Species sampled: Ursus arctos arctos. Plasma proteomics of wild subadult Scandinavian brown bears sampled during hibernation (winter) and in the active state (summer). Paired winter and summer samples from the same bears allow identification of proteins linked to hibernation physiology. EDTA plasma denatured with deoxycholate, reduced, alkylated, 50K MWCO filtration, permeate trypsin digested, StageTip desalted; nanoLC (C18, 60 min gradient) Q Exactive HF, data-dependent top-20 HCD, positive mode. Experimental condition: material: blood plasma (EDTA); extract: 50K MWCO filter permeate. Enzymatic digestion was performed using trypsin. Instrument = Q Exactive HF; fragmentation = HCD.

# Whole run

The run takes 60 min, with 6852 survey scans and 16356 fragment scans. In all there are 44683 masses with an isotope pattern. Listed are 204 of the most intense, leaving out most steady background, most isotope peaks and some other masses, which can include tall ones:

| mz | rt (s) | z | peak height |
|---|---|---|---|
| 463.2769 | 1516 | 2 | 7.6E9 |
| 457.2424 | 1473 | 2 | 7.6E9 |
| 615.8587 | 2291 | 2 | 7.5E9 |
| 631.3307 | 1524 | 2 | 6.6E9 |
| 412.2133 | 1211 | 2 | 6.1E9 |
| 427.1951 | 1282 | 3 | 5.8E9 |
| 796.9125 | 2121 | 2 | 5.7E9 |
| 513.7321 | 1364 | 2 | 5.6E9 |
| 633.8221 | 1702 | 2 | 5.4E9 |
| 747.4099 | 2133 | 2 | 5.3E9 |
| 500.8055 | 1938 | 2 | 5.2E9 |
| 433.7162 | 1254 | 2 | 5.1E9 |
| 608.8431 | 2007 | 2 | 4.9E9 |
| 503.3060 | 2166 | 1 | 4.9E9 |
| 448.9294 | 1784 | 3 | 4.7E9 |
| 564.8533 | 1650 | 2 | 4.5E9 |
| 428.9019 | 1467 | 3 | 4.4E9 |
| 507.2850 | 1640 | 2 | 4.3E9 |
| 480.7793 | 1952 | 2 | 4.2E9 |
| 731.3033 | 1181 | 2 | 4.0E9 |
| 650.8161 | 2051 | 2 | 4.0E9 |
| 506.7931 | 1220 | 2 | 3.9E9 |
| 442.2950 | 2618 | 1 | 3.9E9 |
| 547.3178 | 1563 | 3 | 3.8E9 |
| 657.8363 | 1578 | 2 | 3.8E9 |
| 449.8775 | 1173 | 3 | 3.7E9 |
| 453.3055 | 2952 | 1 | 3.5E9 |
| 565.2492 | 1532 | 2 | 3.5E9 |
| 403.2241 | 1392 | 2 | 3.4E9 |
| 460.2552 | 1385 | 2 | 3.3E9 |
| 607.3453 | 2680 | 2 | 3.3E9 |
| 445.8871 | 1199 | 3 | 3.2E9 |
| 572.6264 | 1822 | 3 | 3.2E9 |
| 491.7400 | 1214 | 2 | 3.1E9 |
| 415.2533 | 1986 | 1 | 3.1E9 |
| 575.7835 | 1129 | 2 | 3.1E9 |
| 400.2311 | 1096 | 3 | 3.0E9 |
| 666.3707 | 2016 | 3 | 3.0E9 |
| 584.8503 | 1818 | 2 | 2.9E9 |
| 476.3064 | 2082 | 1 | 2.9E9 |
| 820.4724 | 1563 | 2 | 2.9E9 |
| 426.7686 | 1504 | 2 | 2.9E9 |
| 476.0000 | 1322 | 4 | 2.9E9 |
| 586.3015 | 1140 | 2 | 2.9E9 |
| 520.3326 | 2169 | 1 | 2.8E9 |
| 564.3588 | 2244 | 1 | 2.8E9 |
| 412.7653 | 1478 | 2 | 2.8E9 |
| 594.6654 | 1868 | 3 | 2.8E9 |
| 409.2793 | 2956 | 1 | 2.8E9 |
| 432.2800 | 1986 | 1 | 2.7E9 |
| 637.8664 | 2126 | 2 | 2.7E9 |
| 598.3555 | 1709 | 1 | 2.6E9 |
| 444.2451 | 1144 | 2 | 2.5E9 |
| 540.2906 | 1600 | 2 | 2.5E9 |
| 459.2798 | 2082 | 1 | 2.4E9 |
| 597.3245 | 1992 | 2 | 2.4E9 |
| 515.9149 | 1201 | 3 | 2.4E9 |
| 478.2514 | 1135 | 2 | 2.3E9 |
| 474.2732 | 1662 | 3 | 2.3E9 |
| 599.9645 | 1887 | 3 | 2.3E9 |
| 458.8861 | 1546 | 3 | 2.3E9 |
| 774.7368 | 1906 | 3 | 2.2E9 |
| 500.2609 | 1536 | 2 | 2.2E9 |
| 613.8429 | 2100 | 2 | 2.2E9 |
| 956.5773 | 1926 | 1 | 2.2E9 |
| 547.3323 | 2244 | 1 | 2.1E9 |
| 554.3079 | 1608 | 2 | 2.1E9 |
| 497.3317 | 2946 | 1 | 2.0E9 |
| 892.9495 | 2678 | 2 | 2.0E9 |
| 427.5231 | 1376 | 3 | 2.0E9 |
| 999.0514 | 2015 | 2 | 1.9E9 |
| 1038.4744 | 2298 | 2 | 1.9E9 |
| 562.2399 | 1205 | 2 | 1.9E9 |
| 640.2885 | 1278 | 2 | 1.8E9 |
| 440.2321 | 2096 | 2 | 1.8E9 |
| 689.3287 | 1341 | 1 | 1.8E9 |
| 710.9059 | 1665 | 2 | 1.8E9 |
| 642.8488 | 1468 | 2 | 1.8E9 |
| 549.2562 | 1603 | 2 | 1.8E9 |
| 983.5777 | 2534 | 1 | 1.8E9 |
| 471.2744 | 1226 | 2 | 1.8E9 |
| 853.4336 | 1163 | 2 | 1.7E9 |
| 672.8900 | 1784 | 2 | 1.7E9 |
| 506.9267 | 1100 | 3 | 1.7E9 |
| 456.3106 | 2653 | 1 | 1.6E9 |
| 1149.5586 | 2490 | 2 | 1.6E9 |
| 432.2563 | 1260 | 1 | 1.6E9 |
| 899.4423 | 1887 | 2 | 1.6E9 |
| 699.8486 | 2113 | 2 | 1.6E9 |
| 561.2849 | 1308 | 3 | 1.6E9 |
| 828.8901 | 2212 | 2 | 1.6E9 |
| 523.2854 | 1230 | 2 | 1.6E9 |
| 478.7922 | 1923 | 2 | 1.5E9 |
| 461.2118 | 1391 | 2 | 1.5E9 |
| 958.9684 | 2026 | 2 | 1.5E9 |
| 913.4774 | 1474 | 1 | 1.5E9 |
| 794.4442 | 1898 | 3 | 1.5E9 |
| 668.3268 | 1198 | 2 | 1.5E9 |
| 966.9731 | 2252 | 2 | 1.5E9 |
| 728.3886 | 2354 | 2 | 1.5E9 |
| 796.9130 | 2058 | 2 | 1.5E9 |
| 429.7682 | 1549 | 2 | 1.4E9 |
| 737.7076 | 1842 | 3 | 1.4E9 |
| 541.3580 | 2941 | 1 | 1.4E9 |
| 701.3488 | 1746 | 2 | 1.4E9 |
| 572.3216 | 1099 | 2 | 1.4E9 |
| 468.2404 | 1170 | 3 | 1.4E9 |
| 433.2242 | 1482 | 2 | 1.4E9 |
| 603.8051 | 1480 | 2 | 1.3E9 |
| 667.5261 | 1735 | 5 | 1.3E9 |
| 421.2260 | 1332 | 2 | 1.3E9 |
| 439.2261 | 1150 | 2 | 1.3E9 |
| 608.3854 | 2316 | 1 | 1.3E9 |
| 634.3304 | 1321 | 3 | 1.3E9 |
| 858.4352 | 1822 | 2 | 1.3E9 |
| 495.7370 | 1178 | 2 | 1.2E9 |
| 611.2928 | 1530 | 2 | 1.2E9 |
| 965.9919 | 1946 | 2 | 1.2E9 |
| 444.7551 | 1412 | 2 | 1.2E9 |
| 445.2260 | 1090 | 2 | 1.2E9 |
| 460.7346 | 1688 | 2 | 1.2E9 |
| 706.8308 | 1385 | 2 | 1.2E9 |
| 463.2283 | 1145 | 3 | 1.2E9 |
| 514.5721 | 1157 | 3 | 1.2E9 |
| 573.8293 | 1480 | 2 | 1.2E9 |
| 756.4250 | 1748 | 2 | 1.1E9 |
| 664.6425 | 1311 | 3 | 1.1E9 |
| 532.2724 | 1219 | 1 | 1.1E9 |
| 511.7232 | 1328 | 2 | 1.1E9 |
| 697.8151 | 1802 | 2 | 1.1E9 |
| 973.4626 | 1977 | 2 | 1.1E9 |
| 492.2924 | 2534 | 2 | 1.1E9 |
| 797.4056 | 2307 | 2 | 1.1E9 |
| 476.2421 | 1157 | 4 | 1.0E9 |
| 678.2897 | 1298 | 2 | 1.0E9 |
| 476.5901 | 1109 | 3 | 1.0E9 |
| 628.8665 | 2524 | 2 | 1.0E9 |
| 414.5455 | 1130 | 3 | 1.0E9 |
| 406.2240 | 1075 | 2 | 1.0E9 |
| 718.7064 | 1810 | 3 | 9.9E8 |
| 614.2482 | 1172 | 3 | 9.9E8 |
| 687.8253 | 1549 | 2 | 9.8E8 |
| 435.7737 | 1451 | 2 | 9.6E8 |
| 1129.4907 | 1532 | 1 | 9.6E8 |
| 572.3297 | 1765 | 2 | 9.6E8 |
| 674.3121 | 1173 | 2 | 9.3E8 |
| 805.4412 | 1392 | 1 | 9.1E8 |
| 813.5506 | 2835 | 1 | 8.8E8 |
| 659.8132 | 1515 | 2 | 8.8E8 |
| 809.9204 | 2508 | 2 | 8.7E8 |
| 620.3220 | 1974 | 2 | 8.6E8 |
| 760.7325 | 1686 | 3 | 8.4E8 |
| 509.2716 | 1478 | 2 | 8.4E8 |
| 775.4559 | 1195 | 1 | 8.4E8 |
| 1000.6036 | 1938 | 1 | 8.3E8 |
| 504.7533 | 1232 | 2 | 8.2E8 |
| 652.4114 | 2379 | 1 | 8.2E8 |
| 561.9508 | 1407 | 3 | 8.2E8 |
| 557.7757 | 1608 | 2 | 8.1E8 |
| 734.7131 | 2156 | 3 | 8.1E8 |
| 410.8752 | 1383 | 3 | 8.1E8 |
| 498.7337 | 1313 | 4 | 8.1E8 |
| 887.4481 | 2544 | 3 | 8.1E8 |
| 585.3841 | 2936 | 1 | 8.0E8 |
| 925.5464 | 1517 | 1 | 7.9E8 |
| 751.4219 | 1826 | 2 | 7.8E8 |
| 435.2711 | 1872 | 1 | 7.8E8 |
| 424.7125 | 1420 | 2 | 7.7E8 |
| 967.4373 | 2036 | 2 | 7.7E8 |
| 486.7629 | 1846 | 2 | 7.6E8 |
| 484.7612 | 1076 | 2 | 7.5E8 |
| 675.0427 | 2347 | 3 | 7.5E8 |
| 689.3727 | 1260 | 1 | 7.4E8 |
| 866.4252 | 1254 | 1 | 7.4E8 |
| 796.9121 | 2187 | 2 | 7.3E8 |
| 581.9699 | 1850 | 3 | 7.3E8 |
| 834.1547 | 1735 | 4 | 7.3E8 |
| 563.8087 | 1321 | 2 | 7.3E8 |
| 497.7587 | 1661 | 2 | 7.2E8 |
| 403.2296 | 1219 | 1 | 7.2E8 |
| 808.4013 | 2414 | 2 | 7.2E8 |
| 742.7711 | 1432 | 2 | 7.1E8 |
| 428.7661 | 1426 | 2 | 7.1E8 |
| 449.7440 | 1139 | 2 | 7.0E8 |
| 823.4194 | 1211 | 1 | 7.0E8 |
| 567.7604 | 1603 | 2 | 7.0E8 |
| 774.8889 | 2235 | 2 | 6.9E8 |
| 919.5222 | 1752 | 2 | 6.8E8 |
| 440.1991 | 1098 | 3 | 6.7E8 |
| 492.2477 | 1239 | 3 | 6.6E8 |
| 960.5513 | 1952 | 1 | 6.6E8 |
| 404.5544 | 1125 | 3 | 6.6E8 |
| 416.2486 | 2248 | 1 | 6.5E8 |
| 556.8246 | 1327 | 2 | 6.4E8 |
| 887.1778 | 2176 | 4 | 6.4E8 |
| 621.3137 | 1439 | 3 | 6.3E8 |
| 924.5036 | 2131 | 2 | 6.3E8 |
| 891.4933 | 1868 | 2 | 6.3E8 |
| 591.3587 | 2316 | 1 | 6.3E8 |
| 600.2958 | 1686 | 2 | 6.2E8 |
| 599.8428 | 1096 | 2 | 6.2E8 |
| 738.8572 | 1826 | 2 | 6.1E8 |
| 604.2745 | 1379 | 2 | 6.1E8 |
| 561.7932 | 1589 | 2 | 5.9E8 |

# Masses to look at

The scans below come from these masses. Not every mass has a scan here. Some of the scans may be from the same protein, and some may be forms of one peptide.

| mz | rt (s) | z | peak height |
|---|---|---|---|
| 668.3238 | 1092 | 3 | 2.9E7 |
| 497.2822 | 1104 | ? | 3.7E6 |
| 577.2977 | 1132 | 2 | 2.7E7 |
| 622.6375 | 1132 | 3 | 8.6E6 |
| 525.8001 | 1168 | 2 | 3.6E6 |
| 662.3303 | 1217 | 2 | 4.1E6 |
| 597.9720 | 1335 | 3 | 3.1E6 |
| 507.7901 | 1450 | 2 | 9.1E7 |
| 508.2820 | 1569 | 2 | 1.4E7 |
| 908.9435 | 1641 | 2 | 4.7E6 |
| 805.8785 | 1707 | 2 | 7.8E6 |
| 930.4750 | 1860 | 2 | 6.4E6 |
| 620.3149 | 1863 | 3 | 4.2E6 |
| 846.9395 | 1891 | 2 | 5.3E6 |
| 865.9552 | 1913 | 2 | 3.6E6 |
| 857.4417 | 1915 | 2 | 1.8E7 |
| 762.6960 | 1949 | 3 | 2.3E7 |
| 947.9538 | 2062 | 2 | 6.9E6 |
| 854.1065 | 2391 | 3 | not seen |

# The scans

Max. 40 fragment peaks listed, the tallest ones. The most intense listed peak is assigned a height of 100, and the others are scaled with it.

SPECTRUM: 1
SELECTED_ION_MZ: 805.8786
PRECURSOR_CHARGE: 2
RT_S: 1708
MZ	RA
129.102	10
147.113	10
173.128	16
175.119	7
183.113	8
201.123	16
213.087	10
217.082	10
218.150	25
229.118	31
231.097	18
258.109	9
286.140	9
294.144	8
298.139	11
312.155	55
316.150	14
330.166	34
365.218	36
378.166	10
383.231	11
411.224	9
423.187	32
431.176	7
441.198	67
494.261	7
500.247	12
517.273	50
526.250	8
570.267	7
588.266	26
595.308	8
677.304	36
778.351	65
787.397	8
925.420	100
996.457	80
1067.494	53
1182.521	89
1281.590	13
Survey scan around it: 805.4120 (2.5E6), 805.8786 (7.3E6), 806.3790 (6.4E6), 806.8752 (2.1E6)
Call: LDTVDAAFTC(cam)PGTSR (prob. 0.99)
From: Hemopexin (HPX, A0A452SJY2, Ursus americanus)
Peak identities:
925.420	y8
1182.521	y11
996.457	y9
778.351	y7
312.155	b3-H2O
1067.494	y10
517.273	y5
677.304	y6
330.166	b3
229.118	b2
201.123	a2
316.150	internal DTV
1281.590	y12
500.247	y5-NH3
298.139	internal DTV-H2O
217.082	internal DT
411.224	b4-H2O
286.140	internal VDA
258.109	internal DAA
526.250	b5-H2O
175.119	y1
431.176	internal DTVD

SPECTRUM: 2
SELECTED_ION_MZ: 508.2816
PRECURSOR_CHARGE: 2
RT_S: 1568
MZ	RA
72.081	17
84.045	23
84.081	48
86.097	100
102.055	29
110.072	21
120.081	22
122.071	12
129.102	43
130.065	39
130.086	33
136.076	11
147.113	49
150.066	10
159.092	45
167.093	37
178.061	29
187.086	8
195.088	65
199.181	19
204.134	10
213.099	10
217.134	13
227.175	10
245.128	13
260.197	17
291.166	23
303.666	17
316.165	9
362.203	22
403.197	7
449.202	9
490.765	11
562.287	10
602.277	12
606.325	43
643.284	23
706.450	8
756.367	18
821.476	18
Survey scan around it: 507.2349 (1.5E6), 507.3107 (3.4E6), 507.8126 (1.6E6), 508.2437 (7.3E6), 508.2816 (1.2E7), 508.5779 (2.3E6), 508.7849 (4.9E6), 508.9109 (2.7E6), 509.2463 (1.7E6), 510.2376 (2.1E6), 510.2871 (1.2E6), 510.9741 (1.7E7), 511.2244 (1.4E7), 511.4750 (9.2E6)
Call: GHN(deam)SVFLIK (prob. 0.99)
From: Hemopexin (HPX, A0A452SJY2, Ursus americanus)
Peak identities:
86.097	immonium L/I
195.088	b2
147.113	y1
84.081	immonium K-NH3
129.102	y1-H2O
167.093	a2
130.086	y1-NH3
643.284	b6
120.081	immonium F
110.072	immonium H
199.181	internal LI-CO
756.367	b7
821.476	y7
260.197	y2
72.081	immonium V
227.175	internal LI
449.202	internal N(deam)SVF
706.450	y6

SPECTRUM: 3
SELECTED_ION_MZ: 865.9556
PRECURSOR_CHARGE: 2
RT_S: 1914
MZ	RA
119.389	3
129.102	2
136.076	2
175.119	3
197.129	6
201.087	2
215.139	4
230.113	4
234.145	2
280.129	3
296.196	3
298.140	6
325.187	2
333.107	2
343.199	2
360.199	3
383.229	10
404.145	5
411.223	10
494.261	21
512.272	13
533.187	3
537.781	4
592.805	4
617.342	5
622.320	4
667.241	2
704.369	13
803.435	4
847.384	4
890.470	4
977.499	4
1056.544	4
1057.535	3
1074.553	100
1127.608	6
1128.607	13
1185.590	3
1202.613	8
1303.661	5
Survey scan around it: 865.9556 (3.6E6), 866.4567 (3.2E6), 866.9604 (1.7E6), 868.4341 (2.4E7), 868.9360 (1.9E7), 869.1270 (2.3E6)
Call: QSVLTQPSSVSGSLGQR (prob. 0.99)
From: Ig-like domain-containing protein (A0A452RJL6, Ursus americanus)
Peak identities:
1074.553	y11
704.369	y7
512.272	b5-NH3
411.223	b4-NH3
1202.613	y12
298.140	b3-NH3
197.129	internal LT-H2O
1303.661	y13
617.342	y6
230.113	internal TQ
592.805	y12-H2O++
890.470	y9
803.435	y8
977.499	y10
1056.544	y11-H2O
215.139	internal LT
537.781	y11++
1185.590	y12-NH3
360.199	y3
175.119	y1
1057.535	y11-NH3
325.187	internal LTQ-H2O
343.199	internal LTQ

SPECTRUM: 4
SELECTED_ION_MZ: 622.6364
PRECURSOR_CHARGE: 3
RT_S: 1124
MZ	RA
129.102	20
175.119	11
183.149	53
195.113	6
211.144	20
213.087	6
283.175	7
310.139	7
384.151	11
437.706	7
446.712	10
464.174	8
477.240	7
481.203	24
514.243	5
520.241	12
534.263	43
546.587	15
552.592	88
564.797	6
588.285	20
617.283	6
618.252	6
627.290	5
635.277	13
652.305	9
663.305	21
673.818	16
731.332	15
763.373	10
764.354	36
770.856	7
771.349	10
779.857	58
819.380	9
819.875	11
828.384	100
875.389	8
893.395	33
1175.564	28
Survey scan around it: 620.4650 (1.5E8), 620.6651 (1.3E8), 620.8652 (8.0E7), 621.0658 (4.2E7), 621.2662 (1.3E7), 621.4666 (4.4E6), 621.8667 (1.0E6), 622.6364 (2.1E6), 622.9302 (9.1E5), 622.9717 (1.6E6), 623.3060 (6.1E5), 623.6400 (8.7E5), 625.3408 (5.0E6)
Call: PLPPDGNPGKETEGGSGTR (prob. 0.99)
From: Hemopexin (HPX, A0A452SJY2, Ursus americanus)
Peak identities:
828.384	y17++
552.592	y17+++
779.857	y16++
183.149	a2
534.263	y6
764.354	y8
893.395	y9
1175.564	y12
481.203	internal PPDGN
663.305	y7
588.285	y12++
211.144	b2
673.818	y14++
731.332	y15++
520.241	y16+++
384.151	internal PDGN
819.875	y17-NH3++
175.119	y1
771.349	y16-NH3++
819.380	y17-H2O++
875.389	y9-H2O
477.240	y5
283.175	internal PGK
310.139	internal PPD
770.856	y16-H2O++
213.087	internal PD
195.113	internal PP

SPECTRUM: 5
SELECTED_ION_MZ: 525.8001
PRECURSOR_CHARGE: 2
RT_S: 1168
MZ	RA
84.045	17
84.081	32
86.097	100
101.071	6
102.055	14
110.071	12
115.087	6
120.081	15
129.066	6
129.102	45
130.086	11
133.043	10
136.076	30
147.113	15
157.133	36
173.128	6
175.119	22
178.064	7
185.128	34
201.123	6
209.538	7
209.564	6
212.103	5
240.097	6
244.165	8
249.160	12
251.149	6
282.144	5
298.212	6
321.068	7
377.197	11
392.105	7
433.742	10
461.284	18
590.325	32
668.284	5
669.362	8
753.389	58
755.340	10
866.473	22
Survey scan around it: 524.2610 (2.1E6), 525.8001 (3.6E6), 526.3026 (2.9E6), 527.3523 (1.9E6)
Call: ALIYEASKR (prob. 0.99)
From: Ig-like domain-containing protein (A0A452SP17, Ursus americanus)
Peak identities:
86.097	immonium L/I
753.389	y6
157.133	a2
185.128	b2
84.081	immonium K-NH3
590.325	b5
136.076	immonium Y
175.119	y1
866.473	y7
84.045	immonium E-H2O
102.055	immonium E
377.197	y6++
433.742	y7++
298.212	b3

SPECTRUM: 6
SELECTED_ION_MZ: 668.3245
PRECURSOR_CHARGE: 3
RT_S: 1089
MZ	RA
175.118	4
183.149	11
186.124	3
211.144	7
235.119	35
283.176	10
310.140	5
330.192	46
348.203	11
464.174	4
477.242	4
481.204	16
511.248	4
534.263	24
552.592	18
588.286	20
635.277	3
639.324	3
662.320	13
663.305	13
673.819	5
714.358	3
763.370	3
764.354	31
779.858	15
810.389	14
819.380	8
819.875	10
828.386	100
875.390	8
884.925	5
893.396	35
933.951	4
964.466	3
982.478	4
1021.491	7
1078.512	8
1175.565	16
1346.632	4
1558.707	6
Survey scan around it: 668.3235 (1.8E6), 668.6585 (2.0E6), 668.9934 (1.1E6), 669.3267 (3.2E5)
Against scan 4, the neutral mass is about 137.06 Da heavier. Shared peaks include scan 4's y7, y8, y9, y12, y12++, y14++, y16++ and y17+++. Moved by the same mass: scan 4's b2 to 348.203 (b3 here).
Call: HPLPPDGNPGKETEGGSGTR (prob. 0.99)
From: Hemopexin (HPX, A0A452SJY2, Ursus americanus)
Peak identities:
330.192	b3-H2O
235.119	b2
893.396	y9
764.354	y8
534.263	y6
588.286	y12++
552.592	y17+++
481.204	internal PPDGN
1175.565	y12
779.858	y16++
810.389	b8-H2O
663.305	y7
662.320	precursor-H2O+++
348.203	b3
183.149	internal PL-CO
819.875	y17-NH3++
283.176	internal PGK
819.380	y17-H2O++
1078.512	y11
875.390	y9-H2O
1021.491	y10
211.144	internal PL
1558.707	y16
884.925	y18++
310.140	internal PPD
673.819	y14++
511.248	y10++
982.478	b10
477.242	y5
1346.632	y14
175.118	y1
964.466	b10-H2O
639.324	b6-H2O
186.124	internal GK
714.358	b7

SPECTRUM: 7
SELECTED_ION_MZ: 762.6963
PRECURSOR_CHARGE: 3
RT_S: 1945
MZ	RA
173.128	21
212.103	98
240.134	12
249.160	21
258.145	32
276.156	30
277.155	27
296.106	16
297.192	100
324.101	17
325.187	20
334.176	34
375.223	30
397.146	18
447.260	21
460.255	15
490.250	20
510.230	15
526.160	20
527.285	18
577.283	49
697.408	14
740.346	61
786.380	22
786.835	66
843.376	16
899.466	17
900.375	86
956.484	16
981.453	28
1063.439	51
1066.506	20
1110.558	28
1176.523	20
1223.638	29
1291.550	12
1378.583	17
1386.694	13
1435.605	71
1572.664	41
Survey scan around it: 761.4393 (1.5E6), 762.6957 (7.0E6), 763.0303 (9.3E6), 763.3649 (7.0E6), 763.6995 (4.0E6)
Call: GPGLYLIHGSDLYC(cam)YSDVEK (prob. 0.99)
From: Hemopexin (HPX, A0A452SJY2, Ursus americanus)
Peak identities:
297.192	a4
212.103	b3
900.375	y7
1435.605	y12
786.835	y13++
740.346	y6
1063.439	y8
577.283	y5
1572.664	y13
334.176	internal GLY
258.145	y2-H2O
375.223	y3
276.156	y2
1223.638	b12
981.453	y16++
1110.558	b11
277.155	internal LY
249.160	internal LY-CO
447.260	internal GLYL
526.160	internal C(cam)YSD
490.250	y4
1176.523	y9
325.187	b4
1066.506	y18++
397.146	internal HGSD
324.101	internal YC(cam)
1378.583	y11
843.376	y14++
296.106	internal YC(cam)-CO
1386.694	b13
1291.550	y10

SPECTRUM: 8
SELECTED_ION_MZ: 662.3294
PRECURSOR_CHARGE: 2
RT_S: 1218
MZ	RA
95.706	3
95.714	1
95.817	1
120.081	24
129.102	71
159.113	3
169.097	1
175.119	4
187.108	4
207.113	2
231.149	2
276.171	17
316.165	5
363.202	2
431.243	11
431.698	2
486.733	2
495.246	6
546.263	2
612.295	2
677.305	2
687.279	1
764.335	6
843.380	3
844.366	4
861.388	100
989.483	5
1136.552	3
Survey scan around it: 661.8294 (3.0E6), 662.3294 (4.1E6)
Call: VSFKPSMDQQR with an M+1 precursor (prob. 0.99)
From: Inter-alpha-trypsin inhibitor heavy chain H3 (ITIH3, A0A452RAY4, Ursus americanus)
Peak identities:
861.388	y7
120.081	immonium F
276.171	internal FK
495.246	y8++
764.335	y6
316.165	b3-H2O
989.483	y8
844.366	y7-NH3
187.108	b2
175.119	y1
843.380	y7-H2O
159.113	a2
1136.552	y9
612.295	y10++
363.202	internal SFK
677.305	y5
486.733	y8-NH3++
546.263	y4
169.097	b2-H2O
687.279	internal PSMDQQ

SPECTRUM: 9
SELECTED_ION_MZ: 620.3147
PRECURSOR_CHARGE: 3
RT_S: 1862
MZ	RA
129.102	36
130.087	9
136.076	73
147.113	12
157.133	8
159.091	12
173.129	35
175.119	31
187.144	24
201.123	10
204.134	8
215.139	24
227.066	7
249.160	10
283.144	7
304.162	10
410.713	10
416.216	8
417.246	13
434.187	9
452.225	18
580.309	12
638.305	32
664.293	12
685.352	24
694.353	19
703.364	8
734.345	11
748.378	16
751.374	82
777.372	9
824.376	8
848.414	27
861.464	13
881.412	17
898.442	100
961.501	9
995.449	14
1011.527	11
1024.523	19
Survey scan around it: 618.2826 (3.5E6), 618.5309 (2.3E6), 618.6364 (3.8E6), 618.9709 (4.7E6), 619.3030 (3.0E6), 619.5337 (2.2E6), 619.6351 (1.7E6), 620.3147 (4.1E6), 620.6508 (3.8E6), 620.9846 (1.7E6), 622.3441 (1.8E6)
Call: ALKEQDYIFGNYIER (prob. 0.99)
From: Inter-alpha-trypsin inhibitor heavy chain H3 (ITIH3, A0A452RAY4, Ursus americanus)
Peak identities:
898.442	y7
751.374	y6
136.076	immonium Y
175.119	y1
848.414	b7
685.352	b6
694.353	y5
881.412	y7-NH3
417.246	y3
580.309	y4
1011.527	y8
734.345	y6-NH3
304.162	y2
961.501	b8
157.133	a2

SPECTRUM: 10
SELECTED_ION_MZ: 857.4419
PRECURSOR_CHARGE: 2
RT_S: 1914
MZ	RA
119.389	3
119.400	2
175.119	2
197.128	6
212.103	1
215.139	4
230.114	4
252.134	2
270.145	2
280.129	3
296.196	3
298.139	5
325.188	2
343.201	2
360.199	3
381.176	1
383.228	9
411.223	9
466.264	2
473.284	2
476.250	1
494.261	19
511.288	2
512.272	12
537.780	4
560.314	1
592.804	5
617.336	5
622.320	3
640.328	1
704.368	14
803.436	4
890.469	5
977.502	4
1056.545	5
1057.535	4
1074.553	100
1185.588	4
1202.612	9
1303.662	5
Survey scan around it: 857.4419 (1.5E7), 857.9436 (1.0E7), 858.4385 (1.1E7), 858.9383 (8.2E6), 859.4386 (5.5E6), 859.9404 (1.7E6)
Against scan 3, this peptide measures about 17.03 Da lighter. The peaks in common include that scan's y7, y8, y9, y10, y11, y11++, y12 and y13.
Call: (pyro)-QSVLTQPSSVSGSLGQR (prob. 0.99)
From: Ig-like domain-containing protein (A0A452RJL6, Ursus americanus)
Peak identities:
1074.553	y11
494.261	b5-H2O
704.368	y7
512.272	b5
383.228	a4
1202.612	y12
411.223	b4
197.128	internal LT-H2O
298.139	b3
890.469	y9
1303.662	y13
617.336	y6
1056.545	y11-H2O
592.804	y12-H2O++
215.139	internal LT
977.502	y10
1185.588	y12-NH3
803.436	y8
230.114	internal TQ
1057.535	y11-NH3
537.780	y11++
622.320	b6-H2O
360.199	y3
280.129	b3-H2O
175.119	y1
473.284	y4
270.145	a3
640.328	b6
560.314	y5
212.103	internal TQ-H2O

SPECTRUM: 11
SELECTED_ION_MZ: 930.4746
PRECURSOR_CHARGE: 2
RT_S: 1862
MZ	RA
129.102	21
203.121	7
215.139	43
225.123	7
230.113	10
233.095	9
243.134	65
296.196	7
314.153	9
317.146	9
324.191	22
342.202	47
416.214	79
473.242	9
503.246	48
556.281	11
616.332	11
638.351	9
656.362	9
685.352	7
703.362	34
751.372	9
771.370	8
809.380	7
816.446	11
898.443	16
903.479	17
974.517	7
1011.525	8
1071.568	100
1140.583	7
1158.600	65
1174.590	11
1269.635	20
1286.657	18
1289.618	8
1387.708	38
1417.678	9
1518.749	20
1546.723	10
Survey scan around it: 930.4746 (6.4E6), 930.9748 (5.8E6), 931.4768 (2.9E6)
Call: ALKEQDYIFGNYIER with an M+1 precursor (prob. 0.90)
From: Inter-alpha-trypsin inhibitor heavy chain H3 (ITIH3, A0A452RAY4, Ursus americanus)
Peak identities:
898.443	y7
1174.590	y9
1546.723	y12
751.372	y6
1417.678	y11
1289.618	y10
1011.525	y8
685.352	b6
296.196	b3-NH3

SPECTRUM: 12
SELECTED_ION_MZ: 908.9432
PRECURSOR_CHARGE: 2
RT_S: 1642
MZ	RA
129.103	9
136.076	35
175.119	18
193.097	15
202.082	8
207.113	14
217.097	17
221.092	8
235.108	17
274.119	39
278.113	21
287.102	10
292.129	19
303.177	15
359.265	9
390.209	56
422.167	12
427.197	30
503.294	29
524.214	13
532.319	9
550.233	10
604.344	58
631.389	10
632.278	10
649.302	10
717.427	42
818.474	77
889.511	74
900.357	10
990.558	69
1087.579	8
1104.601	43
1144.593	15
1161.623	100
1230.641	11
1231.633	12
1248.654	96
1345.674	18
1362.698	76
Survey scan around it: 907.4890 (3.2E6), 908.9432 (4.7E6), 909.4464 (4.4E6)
Call: FSGYNSGNTATLTISGAR (prob. 0.75)
Peak identities:
1161.623	y12
1248.654	y13
818.474	y8
1362.698	y14
889.511	y9
990.558	y10
604.344	y6
390.209	y4
1104.601	y11
717.427	y7
274.119	b3-H2O
136.076	immonium Y
503.294	y5
278.113	internal YN
292.129	b3
175.119	y1
1345.674	y14-NH3
217.097	b2-H2O
235.108	b2
1144.593	y12-NH3
193.097	internal GY-CO
303.177	y3
207.113	a2
1231.633	y13-NH3
422.167	internal SGYN
1230.641	y13-H2O
221.092	internal GY
202.082	internal NS
1087.579	y11-NH3

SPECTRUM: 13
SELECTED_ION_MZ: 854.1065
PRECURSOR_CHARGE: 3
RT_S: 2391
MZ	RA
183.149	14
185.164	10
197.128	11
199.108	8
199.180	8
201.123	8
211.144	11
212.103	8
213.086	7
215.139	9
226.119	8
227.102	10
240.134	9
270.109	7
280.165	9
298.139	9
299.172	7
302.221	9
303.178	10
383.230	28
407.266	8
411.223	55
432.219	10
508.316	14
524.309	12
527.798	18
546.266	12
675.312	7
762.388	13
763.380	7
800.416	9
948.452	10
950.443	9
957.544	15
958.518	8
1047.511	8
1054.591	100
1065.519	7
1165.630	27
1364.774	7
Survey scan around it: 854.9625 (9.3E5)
Call: none found

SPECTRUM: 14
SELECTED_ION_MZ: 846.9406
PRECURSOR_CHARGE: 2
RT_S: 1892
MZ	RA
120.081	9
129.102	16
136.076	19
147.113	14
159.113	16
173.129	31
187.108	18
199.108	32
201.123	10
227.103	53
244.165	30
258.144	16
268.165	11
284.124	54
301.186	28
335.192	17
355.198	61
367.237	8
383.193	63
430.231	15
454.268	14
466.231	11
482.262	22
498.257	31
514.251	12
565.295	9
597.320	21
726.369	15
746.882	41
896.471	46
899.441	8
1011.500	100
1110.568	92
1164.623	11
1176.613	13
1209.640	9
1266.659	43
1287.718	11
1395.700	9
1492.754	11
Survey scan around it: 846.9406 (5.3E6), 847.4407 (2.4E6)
Call: SLPEGVVN(deam)GIEVYSTK (prob. 0.99)
From: Inter-alpha-trypsin inhibitor heavy chain H3 (ITIH3, A0A452RAY4, Ursus americanus)
Peak identities:
1011.500	y9
1110.568	y10
383.193	internal PEGV
284.124	internal PEG
227.103	internal PE
896.471	y8
1266.659	y12
746.882	y14++
199.108	internal PE-CO
173.129	a2
498.257	y4
482.262	internal PEGVV
597.320	y5
136.076	immonium Y
335.192	y3
129.102	y1-H2O
726.369	y6
147.113	y1
466.231	b5-H2O
1492.754	y14
201.123	b2
1395.700	y13
1209.640	y11
565.295	b6-H2O

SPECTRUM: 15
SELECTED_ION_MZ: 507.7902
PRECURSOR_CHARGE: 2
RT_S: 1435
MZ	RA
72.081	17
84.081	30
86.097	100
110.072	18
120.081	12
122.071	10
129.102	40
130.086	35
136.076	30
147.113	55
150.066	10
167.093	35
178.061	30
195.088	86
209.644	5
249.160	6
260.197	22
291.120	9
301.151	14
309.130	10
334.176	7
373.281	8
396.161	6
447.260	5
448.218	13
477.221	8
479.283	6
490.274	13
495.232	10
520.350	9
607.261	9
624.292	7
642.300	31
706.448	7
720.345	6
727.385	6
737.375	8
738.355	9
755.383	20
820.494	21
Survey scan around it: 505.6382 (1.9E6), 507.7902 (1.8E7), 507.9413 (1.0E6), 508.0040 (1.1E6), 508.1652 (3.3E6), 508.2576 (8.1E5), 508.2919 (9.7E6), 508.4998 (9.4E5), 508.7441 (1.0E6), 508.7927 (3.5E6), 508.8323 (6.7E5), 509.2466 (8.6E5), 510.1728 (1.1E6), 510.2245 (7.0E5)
Relative to scan 2, this peptide measures about 0.98 Da lighter. Shared peaks include that scan's b2, y1, y2 and y6. Moved by the same mass: scan 2's b6 to 642.300, b7 to 755.383, y7 to 820.494.
Call: GHNSVFLIK (prob. 0.99)
From: Hemopexin (HPX, A0A452SJY2, Ursus americanus)
Peak identities:
86.097	immonium L/I
195.088	b2
147.113	y1
129.102	y1-H2O
167.093	a2
130.086	y1-NH3
642.300	b6
84.081	immonium K-NH3
260.197	y2
820.494	y7
755.383	b7
110.072	immonium H
72.081	immonium V
301.151	internal NSV
448.218	internal NSVF
120.081	immonium F
495.232	b5
309.130	b3
520.350	y4
738.355	b7-NH3
291.120	b3-H2O
477.221	b5-H2O
373.281	y3
737.375	b7-H2O
334.176	internal SVF
706.448	y6
624.292	b6-H2O
396.161	b4
479.283	y8++
727.385	a7
447.260	internal SVFL

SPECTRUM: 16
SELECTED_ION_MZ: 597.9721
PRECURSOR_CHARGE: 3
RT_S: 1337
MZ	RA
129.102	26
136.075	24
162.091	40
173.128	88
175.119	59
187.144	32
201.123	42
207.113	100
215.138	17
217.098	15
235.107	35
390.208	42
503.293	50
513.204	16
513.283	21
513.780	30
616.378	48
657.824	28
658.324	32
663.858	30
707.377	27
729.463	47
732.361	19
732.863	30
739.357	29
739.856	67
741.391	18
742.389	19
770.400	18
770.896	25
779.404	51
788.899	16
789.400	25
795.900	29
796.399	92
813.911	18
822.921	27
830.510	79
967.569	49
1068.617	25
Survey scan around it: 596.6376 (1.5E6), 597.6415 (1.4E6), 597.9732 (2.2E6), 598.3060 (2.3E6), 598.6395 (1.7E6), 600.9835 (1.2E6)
Call: FSGSSSGNTHTLLISGAR (prob. 0.75)
Peak identities:
207.113	a2
173.128	internal IS-CO
830.510	y8
175.119	y1
779.404	y16++
503.293	y5
967.569	y9
616.378	y6
729.463	y7
390.208	y4
201.123	internal IS
235.107	b2
187.144	internal TL-CO
663.858	y13++
822.921	y17++
707.377	y14++
770.896	y16-NH3++
1068.617	y10
813.911	y17-H2O++
770.400	y16-H2O++
215.138	internal TL
217.098	b2-H2O

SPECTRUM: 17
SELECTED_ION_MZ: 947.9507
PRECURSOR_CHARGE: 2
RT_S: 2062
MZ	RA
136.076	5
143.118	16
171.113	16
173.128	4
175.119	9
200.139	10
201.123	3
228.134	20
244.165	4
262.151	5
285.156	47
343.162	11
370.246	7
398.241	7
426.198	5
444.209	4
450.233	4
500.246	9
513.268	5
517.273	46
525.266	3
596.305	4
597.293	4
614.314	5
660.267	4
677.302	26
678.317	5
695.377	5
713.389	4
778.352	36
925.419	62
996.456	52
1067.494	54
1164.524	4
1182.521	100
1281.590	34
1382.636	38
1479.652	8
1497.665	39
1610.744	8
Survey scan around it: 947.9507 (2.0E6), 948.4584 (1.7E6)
Compared with scan 1, the neutral mass is about 284.14 Da heavier. The peaks in common include scan 1's y5, y6, y7, y8, y9, y10, y11 and y12. Moved by the same mass: scan 1's b2 to 513.268 (b5 here), b3 to 614.314 (b6 here).
Call: GINLDTVDAAFTC(cam)PGTSR (prob. 0.99)
From: Hemopexin (HPX, A0A452SJY2, Ursus americanus)
Peak identities:
1182.521	y11
925.419	y8
1067.494	y10
996.456	y9
285.156	b3
517.273	y5
1497.665	y14
1382.636	y13
778.352	y7
1281.590	y12
677.302	y6
228.134	internal IN
143.118	a2
171.113	b2
343.162	internal NLD
200.139	internal IN-CO
500.246	y5-NH3
175.119	y1
1479.652	y14-H2O
1610.744	y15
370.246	a4
398.241	b4
614.314	b6
513.268	b5
262.151	y2
695.377	b7-H2O
444.209	internal NLDT
597.293	b6-NH3
596.305	b6-H2O
713.389	b7
173.128	internal TV-CO
201.123	internal TV

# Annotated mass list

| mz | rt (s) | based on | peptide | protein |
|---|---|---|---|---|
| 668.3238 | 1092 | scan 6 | HPLPPDGNPGKETEGGSGTR | HPX |
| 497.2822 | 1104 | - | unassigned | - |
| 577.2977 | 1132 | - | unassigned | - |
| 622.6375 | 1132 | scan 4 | PLPPDGNPGKETEGGSGTR | HPX |
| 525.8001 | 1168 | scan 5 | ALIYEASKR | Ig-like domain-containing protein (A0A452SP17) |
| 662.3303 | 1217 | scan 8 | VSFKPSMDQQR with an M+1 precursor | ITIH3 |
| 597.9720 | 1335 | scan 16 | FSGSSSGNTHTLLISGAR (uncertain) | - |
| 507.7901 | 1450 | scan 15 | GHNSVFLIK | HPX |
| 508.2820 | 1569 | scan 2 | GHN(deam)SVFLIK | HPX |
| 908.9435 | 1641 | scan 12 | FSGYNSGNTATLTISGAR (uncertain) | - |
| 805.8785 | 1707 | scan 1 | LDTVDAAFTC(cam)PGTSR | HPX |
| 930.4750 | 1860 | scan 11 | ALKEQDYIFGNYIER with an M+1 precursor | ITIH3 |
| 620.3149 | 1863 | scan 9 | ALKEQDYIFGNYIER | ITIH3 |
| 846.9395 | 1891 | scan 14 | SLPEGVVN(deam)GIEVYSTK | ITIH3 |
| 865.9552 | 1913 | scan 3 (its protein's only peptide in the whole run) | QSVLTQPSSVSGSLGQR | Ig-like domain-containing protein (A0A452RJL6) (rests on one peptide) |
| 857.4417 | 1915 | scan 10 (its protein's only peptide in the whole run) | (pyro)-QSVLTQPSSVSGSLGQR | Ig-like domain-containing protein (A0A452RJL6) (rests on one peptide) |
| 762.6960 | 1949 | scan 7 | GPGLYLIHGSDLYC(cam)YSDVEK | HPX |
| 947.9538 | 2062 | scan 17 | GINLDTVDAAFTC(cam)PGTSR | HPX |
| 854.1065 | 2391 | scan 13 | unassigned | - |

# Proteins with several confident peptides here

- Scans 1, 2, 4, 6, 7, 15 and 17: 6 peptides of Hemopexin (HPX, A0A452SJY2, Ursus americanus). These scans cover residues 24-43, 106-114, 356-373 and 424-443 of its 464 residues.
- Scans 8, 9, 11 and 14: 3 peptides of Inter-alpha-trypsin inhibitor heavy chain H3 (ITIH3, A0A452RAY4, Ursus americanus). These scans cover residues 34-49, 224-234 and 542-556 of its 886 residues.